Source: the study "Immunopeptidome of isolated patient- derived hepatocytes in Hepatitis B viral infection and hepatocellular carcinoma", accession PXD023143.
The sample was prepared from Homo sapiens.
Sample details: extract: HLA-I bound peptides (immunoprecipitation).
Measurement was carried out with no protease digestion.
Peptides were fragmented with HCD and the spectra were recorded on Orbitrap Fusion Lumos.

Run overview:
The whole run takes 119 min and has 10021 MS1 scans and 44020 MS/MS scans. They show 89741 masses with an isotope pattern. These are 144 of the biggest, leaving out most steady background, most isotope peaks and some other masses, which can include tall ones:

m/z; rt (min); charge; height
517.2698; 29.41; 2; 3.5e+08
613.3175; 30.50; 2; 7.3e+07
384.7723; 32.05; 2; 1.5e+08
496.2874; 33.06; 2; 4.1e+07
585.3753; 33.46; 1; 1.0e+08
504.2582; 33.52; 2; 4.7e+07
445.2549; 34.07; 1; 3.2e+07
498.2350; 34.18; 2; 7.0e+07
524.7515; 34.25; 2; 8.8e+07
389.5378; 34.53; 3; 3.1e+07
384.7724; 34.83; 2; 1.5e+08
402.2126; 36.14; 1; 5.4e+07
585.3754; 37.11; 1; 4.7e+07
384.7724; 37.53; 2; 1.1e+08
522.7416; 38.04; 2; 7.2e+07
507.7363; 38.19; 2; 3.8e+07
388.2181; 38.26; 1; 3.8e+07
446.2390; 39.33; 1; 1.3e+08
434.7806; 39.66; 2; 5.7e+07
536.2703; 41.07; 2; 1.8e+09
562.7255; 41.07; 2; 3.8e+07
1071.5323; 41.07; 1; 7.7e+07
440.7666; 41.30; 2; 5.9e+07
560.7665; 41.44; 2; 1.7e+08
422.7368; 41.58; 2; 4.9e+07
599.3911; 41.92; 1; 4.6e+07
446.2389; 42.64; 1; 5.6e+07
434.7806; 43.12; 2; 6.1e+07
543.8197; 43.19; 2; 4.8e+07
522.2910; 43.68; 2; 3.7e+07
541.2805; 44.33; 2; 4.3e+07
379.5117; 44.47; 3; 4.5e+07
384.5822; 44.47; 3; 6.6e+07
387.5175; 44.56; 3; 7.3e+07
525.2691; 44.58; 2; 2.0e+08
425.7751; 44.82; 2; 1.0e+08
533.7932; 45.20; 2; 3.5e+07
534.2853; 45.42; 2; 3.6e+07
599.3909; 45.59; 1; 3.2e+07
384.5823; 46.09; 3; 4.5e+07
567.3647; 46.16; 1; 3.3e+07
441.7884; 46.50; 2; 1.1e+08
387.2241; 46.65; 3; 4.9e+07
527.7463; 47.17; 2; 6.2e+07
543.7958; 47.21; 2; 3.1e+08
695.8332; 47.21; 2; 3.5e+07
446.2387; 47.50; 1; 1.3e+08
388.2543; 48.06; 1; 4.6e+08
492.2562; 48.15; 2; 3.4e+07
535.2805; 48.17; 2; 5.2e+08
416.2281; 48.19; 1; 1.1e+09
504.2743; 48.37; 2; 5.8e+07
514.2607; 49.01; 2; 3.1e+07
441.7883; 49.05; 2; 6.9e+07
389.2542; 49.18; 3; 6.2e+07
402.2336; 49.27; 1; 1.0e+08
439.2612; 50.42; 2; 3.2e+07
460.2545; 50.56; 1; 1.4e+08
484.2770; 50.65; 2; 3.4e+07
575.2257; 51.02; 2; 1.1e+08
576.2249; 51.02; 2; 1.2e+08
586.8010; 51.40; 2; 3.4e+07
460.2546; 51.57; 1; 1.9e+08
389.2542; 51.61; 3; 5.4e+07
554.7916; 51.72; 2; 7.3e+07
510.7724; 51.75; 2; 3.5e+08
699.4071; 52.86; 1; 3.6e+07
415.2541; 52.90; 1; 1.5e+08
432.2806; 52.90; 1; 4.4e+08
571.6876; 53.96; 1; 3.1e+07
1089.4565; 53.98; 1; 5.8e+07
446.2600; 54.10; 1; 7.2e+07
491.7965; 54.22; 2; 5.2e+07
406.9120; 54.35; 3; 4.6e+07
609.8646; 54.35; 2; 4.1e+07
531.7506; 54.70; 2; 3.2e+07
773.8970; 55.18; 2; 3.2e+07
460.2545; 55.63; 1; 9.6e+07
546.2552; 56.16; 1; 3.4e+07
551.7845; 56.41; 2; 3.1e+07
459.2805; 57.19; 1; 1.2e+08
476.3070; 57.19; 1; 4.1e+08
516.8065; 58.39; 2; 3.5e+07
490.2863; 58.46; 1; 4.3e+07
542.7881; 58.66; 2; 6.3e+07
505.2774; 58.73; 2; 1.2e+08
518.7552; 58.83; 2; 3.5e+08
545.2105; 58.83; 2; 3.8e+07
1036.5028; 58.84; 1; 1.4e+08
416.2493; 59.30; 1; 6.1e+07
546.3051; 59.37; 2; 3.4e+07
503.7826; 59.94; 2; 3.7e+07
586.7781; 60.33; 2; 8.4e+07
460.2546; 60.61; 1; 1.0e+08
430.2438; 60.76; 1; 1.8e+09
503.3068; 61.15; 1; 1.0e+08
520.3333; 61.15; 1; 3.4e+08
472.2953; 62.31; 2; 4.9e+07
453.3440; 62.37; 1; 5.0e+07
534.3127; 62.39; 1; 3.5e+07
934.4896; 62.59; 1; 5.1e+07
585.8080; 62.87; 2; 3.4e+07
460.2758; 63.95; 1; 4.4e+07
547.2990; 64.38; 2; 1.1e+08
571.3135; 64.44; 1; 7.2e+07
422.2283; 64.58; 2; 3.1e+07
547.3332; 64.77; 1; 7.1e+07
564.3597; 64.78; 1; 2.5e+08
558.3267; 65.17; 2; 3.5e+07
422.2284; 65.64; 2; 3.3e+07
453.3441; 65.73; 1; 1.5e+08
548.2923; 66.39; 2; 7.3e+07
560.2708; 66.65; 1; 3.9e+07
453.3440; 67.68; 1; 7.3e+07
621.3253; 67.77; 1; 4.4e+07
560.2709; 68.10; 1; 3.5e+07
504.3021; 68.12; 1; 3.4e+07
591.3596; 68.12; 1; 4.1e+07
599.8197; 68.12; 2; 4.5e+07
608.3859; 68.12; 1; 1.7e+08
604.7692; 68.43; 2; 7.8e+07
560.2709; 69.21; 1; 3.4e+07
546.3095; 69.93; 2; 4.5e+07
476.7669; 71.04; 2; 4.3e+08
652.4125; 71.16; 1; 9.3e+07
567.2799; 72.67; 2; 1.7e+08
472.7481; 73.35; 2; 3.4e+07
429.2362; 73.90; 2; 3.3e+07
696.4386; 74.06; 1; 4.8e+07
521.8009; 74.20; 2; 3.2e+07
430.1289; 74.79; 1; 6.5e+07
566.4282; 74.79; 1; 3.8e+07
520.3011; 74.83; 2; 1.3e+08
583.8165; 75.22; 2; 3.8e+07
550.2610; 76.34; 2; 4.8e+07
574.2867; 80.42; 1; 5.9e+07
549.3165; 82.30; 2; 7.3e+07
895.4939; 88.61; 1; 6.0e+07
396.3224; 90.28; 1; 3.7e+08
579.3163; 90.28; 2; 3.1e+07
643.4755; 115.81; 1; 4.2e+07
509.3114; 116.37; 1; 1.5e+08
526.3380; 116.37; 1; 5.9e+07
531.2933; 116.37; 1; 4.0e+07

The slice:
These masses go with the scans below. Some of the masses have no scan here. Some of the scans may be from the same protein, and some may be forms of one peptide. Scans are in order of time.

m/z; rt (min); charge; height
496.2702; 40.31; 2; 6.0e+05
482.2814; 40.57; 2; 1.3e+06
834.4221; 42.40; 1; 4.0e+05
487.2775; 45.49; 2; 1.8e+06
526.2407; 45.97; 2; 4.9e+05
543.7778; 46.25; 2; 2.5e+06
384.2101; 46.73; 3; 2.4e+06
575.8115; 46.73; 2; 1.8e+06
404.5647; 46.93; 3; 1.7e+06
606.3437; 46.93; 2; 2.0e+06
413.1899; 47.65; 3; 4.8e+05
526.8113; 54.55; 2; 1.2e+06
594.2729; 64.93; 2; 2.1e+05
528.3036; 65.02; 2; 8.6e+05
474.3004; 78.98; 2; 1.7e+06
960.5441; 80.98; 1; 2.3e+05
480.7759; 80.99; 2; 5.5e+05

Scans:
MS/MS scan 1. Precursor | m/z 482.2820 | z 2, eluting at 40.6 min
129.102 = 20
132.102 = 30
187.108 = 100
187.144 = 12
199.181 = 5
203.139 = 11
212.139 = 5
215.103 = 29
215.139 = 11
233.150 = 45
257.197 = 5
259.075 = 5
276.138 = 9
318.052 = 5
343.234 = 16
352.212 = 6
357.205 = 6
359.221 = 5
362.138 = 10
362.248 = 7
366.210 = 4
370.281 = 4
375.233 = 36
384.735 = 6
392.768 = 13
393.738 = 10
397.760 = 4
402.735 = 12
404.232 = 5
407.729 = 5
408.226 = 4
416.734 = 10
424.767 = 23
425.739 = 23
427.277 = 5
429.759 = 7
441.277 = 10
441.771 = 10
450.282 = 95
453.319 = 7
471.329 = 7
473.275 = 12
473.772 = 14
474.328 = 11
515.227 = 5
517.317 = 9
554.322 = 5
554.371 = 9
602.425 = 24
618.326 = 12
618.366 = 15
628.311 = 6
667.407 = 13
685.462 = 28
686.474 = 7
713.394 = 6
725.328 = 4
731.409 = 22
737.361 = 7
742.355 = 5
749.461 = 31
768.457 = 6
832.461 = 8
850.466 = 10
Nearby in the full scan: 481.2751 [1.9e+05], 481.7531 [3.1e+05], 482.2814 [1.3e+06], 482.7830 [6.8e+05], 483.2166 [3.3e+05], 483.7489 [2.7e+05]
Interpretation: DVM[Oxidation]KKITI
Chance of being right: 0.99
Source protein: Sphingosine-1-phosphate phosphatase 1 (SGPP1, Q9BX95)
Marked peaks: 132.102 (y1) | 187.108 (a2) | 215.103 (b2) | 215.139 (y2-H2O) | 233.150 (y2) | 257.197 (internal KK) | 276.138 (internal M[Oxidation]K) | 343.234 (y6-CH4SO(2+)) | 357.205 (b6-H2O(2+)) | 362.138 (b3) | 366.210 (b6(2+)) | 370.281 (internal KKI) | 375.233 (y6(2+)) | 392.768 (y7-CH4SO(2+)) | 404.232 (internal M[Oxidation]KK) | 407.729 (b7-H2O(2+)) | 416.734 (b7(2+)) | 424.767 (y7(2+)) | 450.282 (precursor-CH4SO(2+)) | 471.329 (internal KKIT) | 473.275 (precursor-H2O(2+)) | 473.772 (precursor-NH3(2+)) | 474.328 (y4) | 517.317 (internal M[Oxidation]KKI) | 602.425 (y5) | 618.326 (b5) | 685.462 (y6-CH4SO) | 731.409 (b6) | 749.461 (y6) | 768.457 (b7-CH4SO) | 832.461 (b7)

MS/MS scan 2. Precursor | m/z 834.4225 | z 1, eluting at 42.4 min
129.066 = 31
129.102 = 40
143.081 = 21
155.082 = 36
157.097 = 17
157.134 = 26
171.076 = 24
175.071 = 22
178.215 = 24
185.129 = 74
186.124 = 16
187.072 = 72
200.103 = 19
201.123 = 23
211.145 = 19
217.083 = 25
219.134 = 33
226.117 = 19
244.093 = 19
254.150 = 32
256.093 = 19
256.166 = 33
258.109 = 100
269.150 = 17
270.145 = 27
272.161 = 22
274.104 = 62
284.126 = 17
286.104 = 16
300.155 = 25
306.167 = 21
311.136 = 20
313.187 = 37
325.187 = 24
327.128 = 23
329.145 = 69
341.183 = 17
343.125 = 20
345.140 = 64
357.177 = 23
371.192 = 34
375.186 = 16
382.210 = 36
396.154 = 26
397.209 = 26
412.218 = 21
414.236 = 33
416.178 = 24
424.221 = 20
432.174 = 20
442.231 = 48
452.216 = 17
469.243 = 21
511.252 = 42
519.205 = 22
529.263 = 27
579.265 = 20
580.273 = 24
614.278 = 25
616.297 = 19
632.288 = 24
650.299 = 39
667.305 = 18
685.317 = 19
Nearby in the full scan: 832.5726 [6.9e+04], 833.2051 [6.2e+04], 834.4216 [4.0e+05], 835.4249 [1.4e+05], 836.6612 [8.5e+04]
Interpretation: LAAGESSSL
Chance of being right: 0.99
Source protein: CREB3 regulatory factor (CREBRF, Q8IUR6)
Marked peaks: 157.134 (a2) | 185.129 (b2) | 200.103 (internal AAG) | 201.123 (y2-H2O) | 219.134 (y2) | 256.093 (internal GES-H2O) | 256.166 (b3) | 258.109 (internal AGE) | 274.104 (internal GES) | 306.167 (y3) | 313.187 (b4) | 329.145 (internal AAGE) | 345.140 (internal AGES) | 375.186 (y4-H2O) | 414.236 (a5) | 424.221 (b5-H2O) | 442.231 (b5) | 511.252 (b6-H2O) | 529.263 (b6) | 579.265 (y6) | 616.297 (b7) | 632.288 (y7-H2O) | 650.299 (y7) | 685.317 (b8-H2O)

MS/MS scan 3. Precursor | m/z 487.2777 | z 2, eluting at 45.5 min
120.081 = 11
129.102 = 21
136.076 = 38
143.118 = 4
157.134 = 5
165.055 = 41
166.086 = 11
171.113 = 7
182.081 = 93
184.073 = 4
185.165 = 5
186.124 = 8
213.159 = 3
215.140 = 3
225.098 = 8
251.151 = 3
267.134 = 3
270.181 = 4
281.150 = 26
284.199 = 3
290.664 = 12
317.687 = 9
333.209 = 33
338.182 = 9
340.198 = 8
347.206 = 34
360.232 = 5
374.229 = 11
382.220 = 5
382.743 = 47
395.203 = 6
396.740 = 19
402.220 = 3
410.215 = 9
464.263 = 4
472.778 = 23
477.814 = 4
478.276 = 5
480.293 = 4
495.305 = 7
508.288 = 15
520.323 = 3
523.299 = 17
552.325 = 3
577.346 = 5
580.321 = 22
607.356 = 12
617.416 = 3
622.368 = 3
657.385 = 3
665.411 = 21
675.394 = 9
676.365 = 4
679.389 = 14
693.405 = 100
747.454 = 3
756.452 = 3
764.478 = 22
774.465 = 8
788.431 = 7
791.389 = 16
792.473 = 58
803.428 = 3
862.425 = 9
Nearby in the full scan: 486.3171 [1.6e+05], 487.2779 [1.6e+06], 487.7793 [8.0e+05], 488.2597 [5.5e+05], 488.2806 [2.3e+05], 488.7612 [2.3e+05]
Interpretation: GKSHIGLVY
Chance of being right: 0.99
Source protein: MAP kinase-activating death domain protein (MADD, Q8WXG6)
Marked peaks: 136.076 (imm(Y)) | 143.118 (internal IG-CO) | 171.113 (internal IG) | 182.081 (y1) | 185.165 (internal LV-CO) | 186.124 (b2) | 213.159 (internal LV) | 225.098 (internal SH) | 251.151 (internal HI) | 270.181 (internal GLV) | 281.150 (y2) | 284.199 (internal IGL) | 290.664 (b6(2+)) | 338.182 (internal SHI) | 347.206 (b7(2+)) | 382.220 (a4) | 395.203 (internal SHIG) | 396.740 (b8(2+)) | 410.215 (b4) | 478.276 (precursor-H2O(2+)) | 495.305 (a5) | 523.299 (b5) | 552.325 (a6) | 580.321 (b6) | 665.411 (a7) | 675.394 (b7-H2O) | 693.405 (b7) | 764.478 (a8) | 774.465 (b8-H2O) | 788.431 (y7) | 792.473 (b8)

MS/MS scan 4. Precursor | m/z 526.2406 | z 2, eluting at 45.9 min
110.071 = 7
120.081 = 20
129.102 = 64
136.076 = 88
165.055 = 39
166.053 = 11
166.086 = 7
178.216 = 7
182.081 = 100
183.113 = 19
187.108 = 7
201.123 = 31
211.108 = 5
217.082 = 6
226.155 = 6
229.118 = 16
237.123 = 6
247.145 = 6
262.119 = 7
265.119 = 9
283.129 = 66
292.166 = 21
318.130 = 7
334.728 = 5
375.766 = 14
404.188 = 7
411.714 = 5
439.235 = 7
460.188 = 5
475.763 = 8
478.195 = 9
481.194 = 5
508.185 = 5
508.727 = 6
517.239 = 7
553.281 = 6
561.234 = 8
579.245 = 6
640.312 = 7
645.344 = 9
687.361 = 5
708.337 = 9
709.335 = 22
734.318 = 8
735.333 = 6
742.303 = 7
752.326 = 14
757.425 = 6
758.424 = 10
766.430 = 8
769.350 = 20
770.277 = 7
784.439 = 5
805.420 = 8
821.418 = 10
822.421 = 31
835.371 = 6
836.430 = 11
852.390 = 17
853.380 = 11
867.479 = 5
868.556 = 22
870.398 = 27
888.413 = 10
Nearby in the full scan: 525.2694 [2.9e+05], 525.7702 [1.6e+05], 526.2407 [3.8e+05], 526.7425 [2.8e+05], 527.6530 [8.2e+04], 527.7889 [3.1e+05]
Interpretation: YKFNSETY
Chance of being right: 0.99
Source protein: Ectoderm-neural cortex protein 1 (ENC1, O14682)
Marked peaks: 120.081 (imm(F)) | 136.076 (imm(Y)) | 182.081 (y1) | 217.082 (internal SE) | 262.119 (internal FN) | 265.119 (y2-H2O) | 283.129 (y2) | 292.166 (b2) | 318.130 (internal SET) | 439.235 (b3) | 478.195 (internal FNSE) | 481.194 (y4-H2O) | 517.239 (precursor-H2O(2+)) | 553.281 (b4) | 640.312 (b5) | 742.303 (y6-H2O) | 752.326 (b6-NH3) | 769.350 (b6) | 852.390 (b7-H2O) | 853.380 (b7-NH3) | 870.398 (b7) | 888.413 (y7)

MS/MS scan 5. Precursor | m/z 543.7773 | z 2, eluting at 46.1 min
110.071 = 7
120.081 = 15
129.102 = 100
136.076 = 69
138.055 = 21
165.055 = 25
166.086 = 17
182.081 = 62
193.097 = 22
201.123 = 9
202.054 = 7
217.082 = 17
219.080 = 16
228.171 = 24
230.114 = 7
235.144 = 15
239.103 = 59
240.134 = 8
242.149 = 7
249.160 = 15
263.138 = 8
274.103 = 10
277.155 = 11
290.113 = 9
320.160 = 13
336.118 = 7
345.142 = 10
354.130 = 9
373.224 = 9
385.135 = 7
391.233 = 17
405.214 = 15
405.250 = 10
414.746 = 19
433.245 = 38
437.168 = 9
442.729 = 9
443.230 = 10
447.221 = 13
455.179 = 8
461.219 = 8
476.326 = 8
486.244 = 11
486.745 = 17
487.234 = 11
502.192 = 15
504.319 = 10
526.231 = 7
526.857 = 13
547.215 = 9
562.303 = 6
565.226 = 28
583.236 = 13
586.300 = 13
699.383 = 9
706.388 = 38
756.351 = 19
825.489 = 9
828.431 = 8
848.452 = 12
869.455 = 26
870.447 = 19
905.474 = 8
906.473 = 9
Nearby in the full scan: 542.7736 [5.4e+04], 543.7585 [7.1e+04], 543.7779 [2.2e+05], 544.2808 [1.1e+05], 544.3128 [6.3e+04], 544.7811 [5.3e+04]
Interpretation: VKYIQTDGY
Chance of being right: 0.99
Source protein: Serine/threonine-protein kinase Kist (UHMK1, Q8TAS1)
Marked peaks: 136.076 (imm(Y)) | 182.081 (y1) | 228.171 (b2) | 239.103 (y2) | 274.103 (internal TDG) | 336.118 (y3-H2O) | 345.142 (internal QTD) | 354.130 (y3) | 373.224 (b3-H2O) | 391.233 (b3) | 405.214 (internal YIQ) | 405.250 (internal KYI) | 437.168 (y4-H2O) | 455.179 (y4) | 476.326 (a4) | 504.319 (b4) | 565.226 (y5-H2O) | 583.236 (y5) | 848.452 (b7) | 905.474 (b8) | 906.473 (b8 M+1)

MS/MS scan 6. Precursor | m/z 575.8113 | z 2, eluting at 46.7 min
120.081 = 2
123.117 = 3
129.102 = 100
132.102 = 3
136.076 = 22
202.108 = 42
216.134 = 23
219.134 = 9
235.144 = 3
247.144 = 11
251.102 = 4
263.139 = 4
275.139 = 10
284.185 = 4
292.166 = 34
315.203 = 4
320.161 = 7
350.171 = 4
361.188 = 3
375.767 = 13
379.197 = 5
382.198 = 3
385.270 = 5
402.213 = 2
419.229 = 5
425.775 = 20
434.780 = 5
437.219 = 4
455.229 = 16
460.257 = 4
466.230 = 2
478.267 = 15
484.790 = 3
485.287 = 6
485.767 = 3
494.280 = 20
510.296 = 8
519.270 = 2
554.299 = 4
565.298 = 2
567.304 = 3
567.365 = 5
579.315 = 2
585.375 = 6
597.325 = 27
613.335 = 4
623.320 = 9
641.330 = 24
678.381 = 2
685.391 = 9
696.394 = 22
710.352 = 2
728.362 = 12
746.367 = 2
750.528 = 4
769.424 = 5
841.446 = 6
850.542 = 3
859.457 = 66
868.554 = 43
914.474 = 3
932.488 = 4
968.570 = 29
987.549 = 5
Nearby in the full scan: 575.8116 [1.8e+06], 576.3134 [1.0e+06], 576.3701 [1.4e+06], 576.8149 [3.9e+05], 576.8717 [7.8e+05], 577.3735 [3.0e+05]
Interpretation: YKYVSKYSL
Chance of being right: 0.99
Source protein: Protein S100-A16 (S100A16, Q96FQ6)
Marked peaks: 132.102 (y1) | 136.076 (imm(Y)) | 216.134 (internal SK) | 219.134 (y2) | 235.144 (internal YV-CO) | 251.102 (internal YS) | 263.139 (internal YV) | 275.139 (b2-NH3) | 292.166 (b2) | 315.203 (internal VSK) | 350.171 (internal YVS) | 361.188 (internal SKY-H2O) | 379.197 (internal SKY) | 382.198 (y3) | 437.219 (b3-H2O) | 455.229 (b3) | 466.230 (internal SKYS) | 478.267 (internal KYVS) | 485.767 (y8-NH3(2+)) | 494.280 (y8(2+)) | 510.296 (y4) | 554.299 (b4) | 579.315 (y5-H2O) | 597.325 (y5) | 613.335 (a5) | 623.320 (b5-H2O) | 641.330 (b5) | 678.381 (y6-H2O) | 696.394 (y6) | 769.424 (b6) | 841.446 (y7-H2O) | 859.457 (y7) | 914.474 (b7-H2O) | 932.488 (b7) | 987.549 (y8)

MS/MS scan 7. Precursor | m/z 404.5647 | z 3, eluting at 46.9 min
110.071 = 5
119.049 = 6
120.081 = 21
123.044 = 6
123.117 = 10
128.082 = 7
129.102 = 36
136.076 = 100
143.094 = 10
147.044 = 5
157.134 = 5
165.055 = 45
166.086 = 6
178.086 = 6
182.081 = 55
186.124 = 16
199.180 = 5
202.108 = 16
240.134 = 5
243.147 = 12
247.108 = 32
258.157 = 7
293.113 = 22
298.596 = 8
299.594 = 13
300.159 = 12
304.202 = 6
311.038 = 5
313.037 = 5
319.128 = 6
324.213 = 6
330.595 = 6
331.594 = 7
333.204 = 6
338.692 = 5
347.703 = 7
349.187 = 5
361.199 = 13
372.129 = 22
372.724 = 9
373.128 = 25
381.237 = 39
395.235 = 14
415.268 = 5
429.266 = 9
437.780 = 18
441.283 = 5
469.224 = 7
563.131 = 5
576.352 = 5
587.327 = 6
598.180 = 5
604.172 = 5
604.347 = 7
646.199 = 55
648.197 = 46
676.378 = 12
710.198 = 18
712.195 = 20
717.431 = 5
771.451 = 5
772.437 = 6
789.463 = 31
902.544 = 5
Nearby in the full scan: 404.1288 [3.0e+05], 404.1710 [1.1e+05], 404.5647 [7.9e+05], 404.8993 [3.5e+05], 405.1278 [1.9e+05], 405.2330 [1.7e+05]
Interpretation: GKYKQALLQY
Chance of being right: 0.99
Source protein: Peptidyl-prolyl cis-trans isomerase FKBP4 (FKBP4, Q02790)
Marked peaks: 136.076 (imm(Y)) | 182.081 (y1) | 186.124 (b2) | 293.113 (y2-NH3) | 338.692 (b6(2+)) | 349.187 (b3) | 395.235 (b7(2+)) | 441.283 (internal KQAL) | 587.327 (b5-H2O) | 676.378 (b6) | 771.451 (b7-H2O) | 772.437 (b7-NH3) | 789.463 (b7) | 902.544 (b8)

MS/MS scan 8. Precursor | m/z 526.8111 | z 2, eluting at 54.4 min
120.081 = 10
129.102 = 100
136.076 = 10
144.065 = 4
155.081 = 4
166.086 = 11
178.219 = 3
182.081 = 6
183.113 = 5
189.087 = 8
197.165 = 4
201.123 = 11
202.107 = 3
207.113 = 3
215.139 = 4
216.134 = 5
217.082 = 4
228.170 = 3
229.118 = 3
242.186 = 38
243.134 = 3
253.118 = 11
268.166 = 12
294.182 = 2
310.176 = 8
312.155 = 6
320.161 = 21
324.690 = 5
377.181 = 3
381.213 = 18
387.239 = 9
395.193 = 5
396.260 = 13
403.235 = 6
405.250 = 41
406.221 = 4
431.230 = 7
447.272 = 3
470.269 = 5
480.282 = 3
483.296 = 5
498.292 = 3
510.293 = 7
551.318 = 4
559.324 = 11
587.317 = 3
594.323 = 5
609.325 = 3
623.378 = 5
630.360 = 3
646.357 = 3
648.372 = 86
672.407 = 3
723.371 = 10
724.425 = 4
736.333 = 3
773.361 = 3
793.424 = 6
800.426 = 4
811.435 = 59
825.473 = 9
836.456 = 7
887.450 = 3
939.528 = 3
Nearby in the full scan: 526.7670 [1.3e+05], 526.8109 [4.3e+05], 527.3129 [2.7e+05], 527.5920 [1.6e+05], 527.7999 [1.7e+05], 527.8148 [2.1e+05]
Interpretation: LKYPGIKSF
Chance of being right: 0.99
Source protein: Serum paraoxonase/arylesterase 1 (PON1, P27169)
Marked peaks: 120.081 (imm(F)) | 136.076 (imm(Y)) | 155.081 (internal PG) | 166.086 (y1) | 216.134 (internal KS) | 242.186 (b2) | 253.118 (y2) | 268.166 (internal PGI) | 324.690 (y6(2+)) | 381.213 (y3) | 387.239 (b3-H2O) | 396.260 (internal PGIK) | 405.250 (b3) | 406.221 (y7(2+)) | 431.230 (internal YPGI) | 470.269 (y8(2+)) | 483.296 (internal PGIKS) | 551.318 (y5) | 559.324 (b5) | 630.360 (y6-H2O) | 648.372 (y6) | 672.407 (b6) | 793.424 (y7-H2O) | 811.435 (y7) | 939.528 (y8)
Likely interfering peptide: EVTTLTVKY, charge 2, m/z 527.30; its peaks: 182.081 (y1) | 229.118 (b2) | 310.176 (y2) | 510.293 (y4) | 623.378 (y5) | 724.425 (y6) | 825.473 (y7)

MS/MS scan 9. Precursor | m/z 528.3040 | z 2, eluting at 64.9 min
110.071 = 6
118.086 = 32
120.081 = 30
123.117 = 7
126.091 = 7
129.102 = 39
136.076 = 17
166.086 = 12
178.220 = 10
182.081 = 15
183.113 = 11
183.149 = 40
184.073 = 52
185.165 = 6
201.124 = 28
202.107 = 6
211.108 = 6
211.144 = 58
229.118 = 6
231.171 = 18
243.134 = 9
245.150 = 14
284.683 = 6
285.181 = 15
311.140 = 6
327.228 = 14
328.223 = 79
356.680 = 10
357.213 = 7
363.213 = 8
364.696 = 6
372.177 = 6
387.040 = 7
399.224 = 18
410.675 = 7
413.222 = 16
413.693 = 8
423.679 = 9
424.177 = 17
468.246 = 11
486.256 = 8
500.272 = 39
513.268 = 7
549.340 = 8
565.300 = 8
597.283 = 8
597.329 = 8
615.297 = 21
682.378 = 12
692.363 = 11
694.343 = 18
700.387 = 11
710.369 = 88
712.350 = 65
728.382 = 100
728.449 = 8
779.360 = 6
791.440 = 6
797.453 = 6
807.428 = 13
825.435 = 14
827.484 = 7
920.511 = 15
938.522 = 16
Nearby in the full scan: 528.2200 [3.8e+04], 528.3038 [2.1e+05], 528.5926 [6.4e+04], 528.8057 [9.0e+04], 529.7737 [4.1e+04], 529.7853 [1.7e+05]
Interpretation: EVKEEIPLV
Chance of being right: 0.99
Source protein: Zinc finger protein 638 (ZNF638, Q14966)
Marked peaks: 118.086 (y1) | 183.149 (internal IP-CO) | 201.124 (a2) | 211.108 (b2-H2O) | 211.144 (internal IP) | 229.118 (b2) | 231.171 (y2) | 243.134 (internal EI) | 328.223 (y3) | 357.213 (b3) | 364.696 (b6(2+)) | 372.177 (internal EEI) | 413.222 (b7(2+)) | 468.246 (b4-H2O) | 486.256 (b4) | 500.272 (internal KEEI) | 597.283 (b5-H2O) | 615.297 (b5) | 700.387 (a6) | 710.369 (b6-H2O) | 728.382 (b6) | 807.428 (b7-H2O) | 825.435 (b7) | 827.484 (y7) | 920.511 (b8-H2O) | 938.522 (b8)

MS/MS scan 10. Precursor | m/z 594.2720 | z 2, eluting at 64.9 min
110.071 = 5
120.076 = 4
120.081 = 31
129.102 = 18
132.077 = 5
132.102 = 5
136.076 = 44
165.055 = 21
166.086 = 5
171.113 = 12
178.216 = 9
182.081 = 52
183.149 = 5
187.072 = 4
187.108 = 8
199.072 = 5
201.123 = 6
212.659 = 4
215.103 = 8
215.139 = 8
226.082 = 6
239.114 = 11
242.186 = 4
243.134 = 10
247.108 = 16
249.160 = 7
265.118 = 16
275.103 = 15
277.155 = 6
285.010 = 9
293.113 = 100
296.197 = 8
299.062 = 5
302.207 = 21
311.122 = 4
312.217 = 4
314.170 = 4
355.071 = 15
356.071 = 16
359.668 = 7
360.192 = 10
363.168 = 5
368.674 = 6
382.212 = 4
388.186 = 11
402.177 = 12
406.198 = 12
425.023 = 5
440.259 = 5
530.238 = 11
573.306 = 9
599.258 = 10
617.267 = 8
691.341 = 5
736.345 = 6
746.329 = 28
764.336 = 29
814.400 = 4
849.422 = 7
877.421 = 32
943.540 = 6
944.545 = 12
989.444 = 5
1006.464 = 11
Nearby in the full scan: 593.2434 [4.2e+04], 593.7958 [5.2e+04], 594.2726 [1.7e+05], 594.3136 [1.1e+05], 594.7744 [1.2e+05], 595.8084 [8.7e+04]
Interpretation: THYQSFLEY
Chance of being right: 0.99
Source protein: Catechol O-methyltransferase (COMT, P21964)
Marked peaks: 110.071 (imm(H)) | 120.081 (imm(F)) | 136.076 (imm(Y)) | 182.081 (y1) | 215.139 (internal LE-CO) | 239.114 (b2) | 243.134 (internal LE) | 293.113 (y2-H2O) | 311.122 (y2) | 363.168 (internal QSF) | 402.177 (b3) | 406.198 (y3-H2O) | 530.238 (b4) | 599.258 (b5-H2O) | 617.267 (b5) | 736.345 (a6) | 746.329 (b6-H2O) | 764.336 (b6) | 849.422 (a7) | 877.421 (b7) | 989.444 (b8-NH3) | 1006.464 (b8)

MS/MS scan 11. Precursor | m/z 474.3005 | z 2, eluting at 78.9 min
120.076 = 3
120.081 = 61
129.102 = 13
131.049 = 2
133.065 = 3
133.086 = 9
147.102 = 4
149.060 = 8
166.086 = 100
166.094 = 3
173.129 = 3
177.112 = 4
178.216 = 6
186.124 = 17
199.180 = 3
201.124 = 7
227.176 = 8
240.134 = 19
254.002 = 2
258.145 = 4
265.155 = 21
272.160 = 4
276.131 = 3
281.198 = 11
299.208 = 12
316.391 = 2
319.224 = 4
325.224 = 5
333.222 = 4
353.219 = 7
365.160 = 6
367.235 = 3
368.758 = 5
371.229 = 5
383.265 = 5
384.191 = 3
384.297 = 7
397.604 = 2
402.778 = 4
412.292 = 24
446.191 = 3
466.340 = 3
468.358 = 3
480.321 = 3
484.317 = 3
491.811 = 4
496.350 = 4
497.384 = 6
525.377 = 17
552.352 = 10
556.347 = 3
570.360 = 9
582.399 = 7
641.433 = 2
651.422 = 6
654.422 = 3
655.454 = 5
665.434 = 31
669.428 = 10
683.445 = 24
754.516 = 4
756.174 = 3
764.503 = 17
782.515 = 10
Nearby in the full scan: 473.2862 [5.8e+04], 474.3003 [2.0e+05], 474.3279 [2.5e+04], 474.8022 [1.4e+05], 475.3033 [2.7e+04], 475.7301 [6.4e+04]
Interpretation: GKLLIGTVF
Chance of being right: 0.60
Competing matches: GKILIGTVF (0.35)
I/L variants: identical fragment masses.
Source protein: Serum paraoxonase/arylesterase 1 (PON1, P27169) (or a close relative)
Marked peaks for the leading candidate: 120.081 (imm(F)) | 166.086 (y1) | 173.129 (internal TV-CO) | 186.124 (b2) | 199.180 (internal LL-CO) | 201.124 (internal TV) | 227.176 (internal LL) | 240.134 (internal GTV-H2O) | 258.145 (internal GTV) | 265.155 (y2) | 272.160 (internal IGT) | 281.198 (b3-H2O) | 299.208 (b3) | 333.222 (b7-H2O(2+)) | 371.229 (internal IGTV) | 384.297 (a4) | 412.292 (b4) | 468.358 (internal KLLI) | 497.384 (a5) | 525.377 (b5) | 582.399 (b6) | 655.454 (a7) | 665.434 (b7-H2O) | 683.445 (b7) | 754.516 (a8) | 764.503 (b8-H2O) | 782.515 (b8)

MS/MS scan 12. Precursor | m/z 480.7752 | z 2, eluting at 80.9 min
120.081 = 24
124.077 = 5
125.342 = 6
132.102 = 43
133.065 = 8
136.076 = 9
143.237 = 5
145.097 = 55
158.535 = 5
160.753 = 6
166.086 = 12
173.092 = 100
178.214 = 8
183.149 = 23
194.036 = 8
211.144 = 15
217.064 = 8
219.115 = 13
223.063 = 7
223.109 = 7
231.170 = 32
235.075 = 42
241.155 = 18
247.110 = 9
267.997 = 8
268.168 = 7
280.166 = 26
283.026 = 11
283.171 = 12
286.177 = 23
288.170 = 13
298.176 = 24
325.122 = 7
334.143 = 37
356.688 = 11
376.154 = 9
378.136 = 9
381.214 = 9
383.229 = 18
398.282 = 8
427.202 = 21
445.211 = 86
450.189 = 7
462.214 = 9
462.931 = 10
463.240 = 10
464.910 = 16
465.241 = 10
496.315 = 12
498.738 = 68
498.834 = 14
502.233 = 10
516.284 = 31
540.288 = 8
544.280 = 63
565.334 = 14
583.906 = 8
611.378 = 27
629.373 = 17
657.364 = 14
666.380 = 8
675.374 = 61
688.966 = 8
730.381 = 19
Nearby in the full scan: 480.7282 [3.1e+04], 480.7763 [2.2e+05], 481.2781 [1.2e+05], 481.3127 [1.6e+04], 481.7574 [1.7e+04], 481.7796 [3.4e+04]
Interpretation: TAIPISM[Oxidation]VL
Chance of being right: 0.99
Source protein: Sphingosine-1-phosphate phosphatase 1 (SGPP1, Q9BX95)
Marked peaks: 132.102 (y1) | 145.097 (a2) | 173.092 (b2) | 231.170 (y2) | 268.168 (b3-H2O) | 280.166 (internal PIS-H2O) | 286.177 (b3) | 298.176 (internal PIS) | 334.143 (internal SM[Oxidation]V) | 383.229 (b4) | 445.211 (internal PISM[Oxidation]) | 465.241 (y4) | 496.315 (b5) | 544.280 (internal PISM[Oxidation]V) | 565.334 (b6-H2O) | 611.378 (y6-CH4SO) | 657.364 (y6-H2O) | 666.380 (b7-CH4SO) | 675.374 (y6) | 730.381 (b7)

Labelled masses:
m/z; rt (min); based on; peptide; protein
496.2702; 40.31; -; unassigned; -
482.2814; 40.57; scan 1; DVM[Oxidation]KKITI; SGPP1
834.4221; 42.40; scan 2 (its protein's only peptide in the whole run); LAAGESSSL; CREBRF (rests on one peptide)
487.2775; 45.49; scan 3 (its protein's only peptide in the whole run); GKSHIGLVY; MADD (rests on one peptide)
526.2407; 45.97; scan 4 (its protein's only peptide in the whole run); YKFNSETY; ENC1 (rests on one peptide)
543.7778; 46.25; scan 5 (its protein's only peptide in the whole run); VKYIQTDGY; UHMK1 (rests on one peptide)
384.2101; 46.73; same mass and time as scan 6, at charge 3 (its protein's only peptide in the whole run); YKYVSKYSL; S100A16 (rests on one peptide)
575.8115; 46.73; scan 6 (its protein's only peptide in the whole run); YKYVSKYSL; S100A16 (rests on one peptide)
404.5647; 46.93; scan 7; GKYKQALLQY; FKBP4
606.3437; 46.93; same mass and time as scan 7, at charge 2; GKYKQALLQY; FKBP4
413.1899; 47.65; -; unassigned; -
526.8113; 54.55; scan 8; LKYPGIKSF; PON1
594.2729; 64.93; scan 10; THYQSFLEY; COMT
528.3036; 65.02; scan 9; EVKEEIPLV; ZNF638
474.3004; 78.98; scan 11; GKLLIGTVF (I or L uncertain); PON1 (or a close relative)
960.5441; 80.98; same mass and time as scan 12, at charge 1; TAIPISM[Oxidation]VL; SGPP1
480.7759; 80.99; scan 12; TAIPISM[Oxidation]VL; SGPP1

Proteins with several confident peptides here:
- Scans 1 and 12: 2 peptides of Sphingosine-1-phosphate phosphatase 1 (SGPP1, Q9BX95). These scans cover residues 213-221 and 381-388 of its 441 residues.
- Scans 8 and 11: 2 peptides of Serum paraoxonase/arylesterase 1 (PON1, P27169). These scans cover residues 69-77 and 339-347 of its 355 residues. 1 of the peptides could also come from a close relative.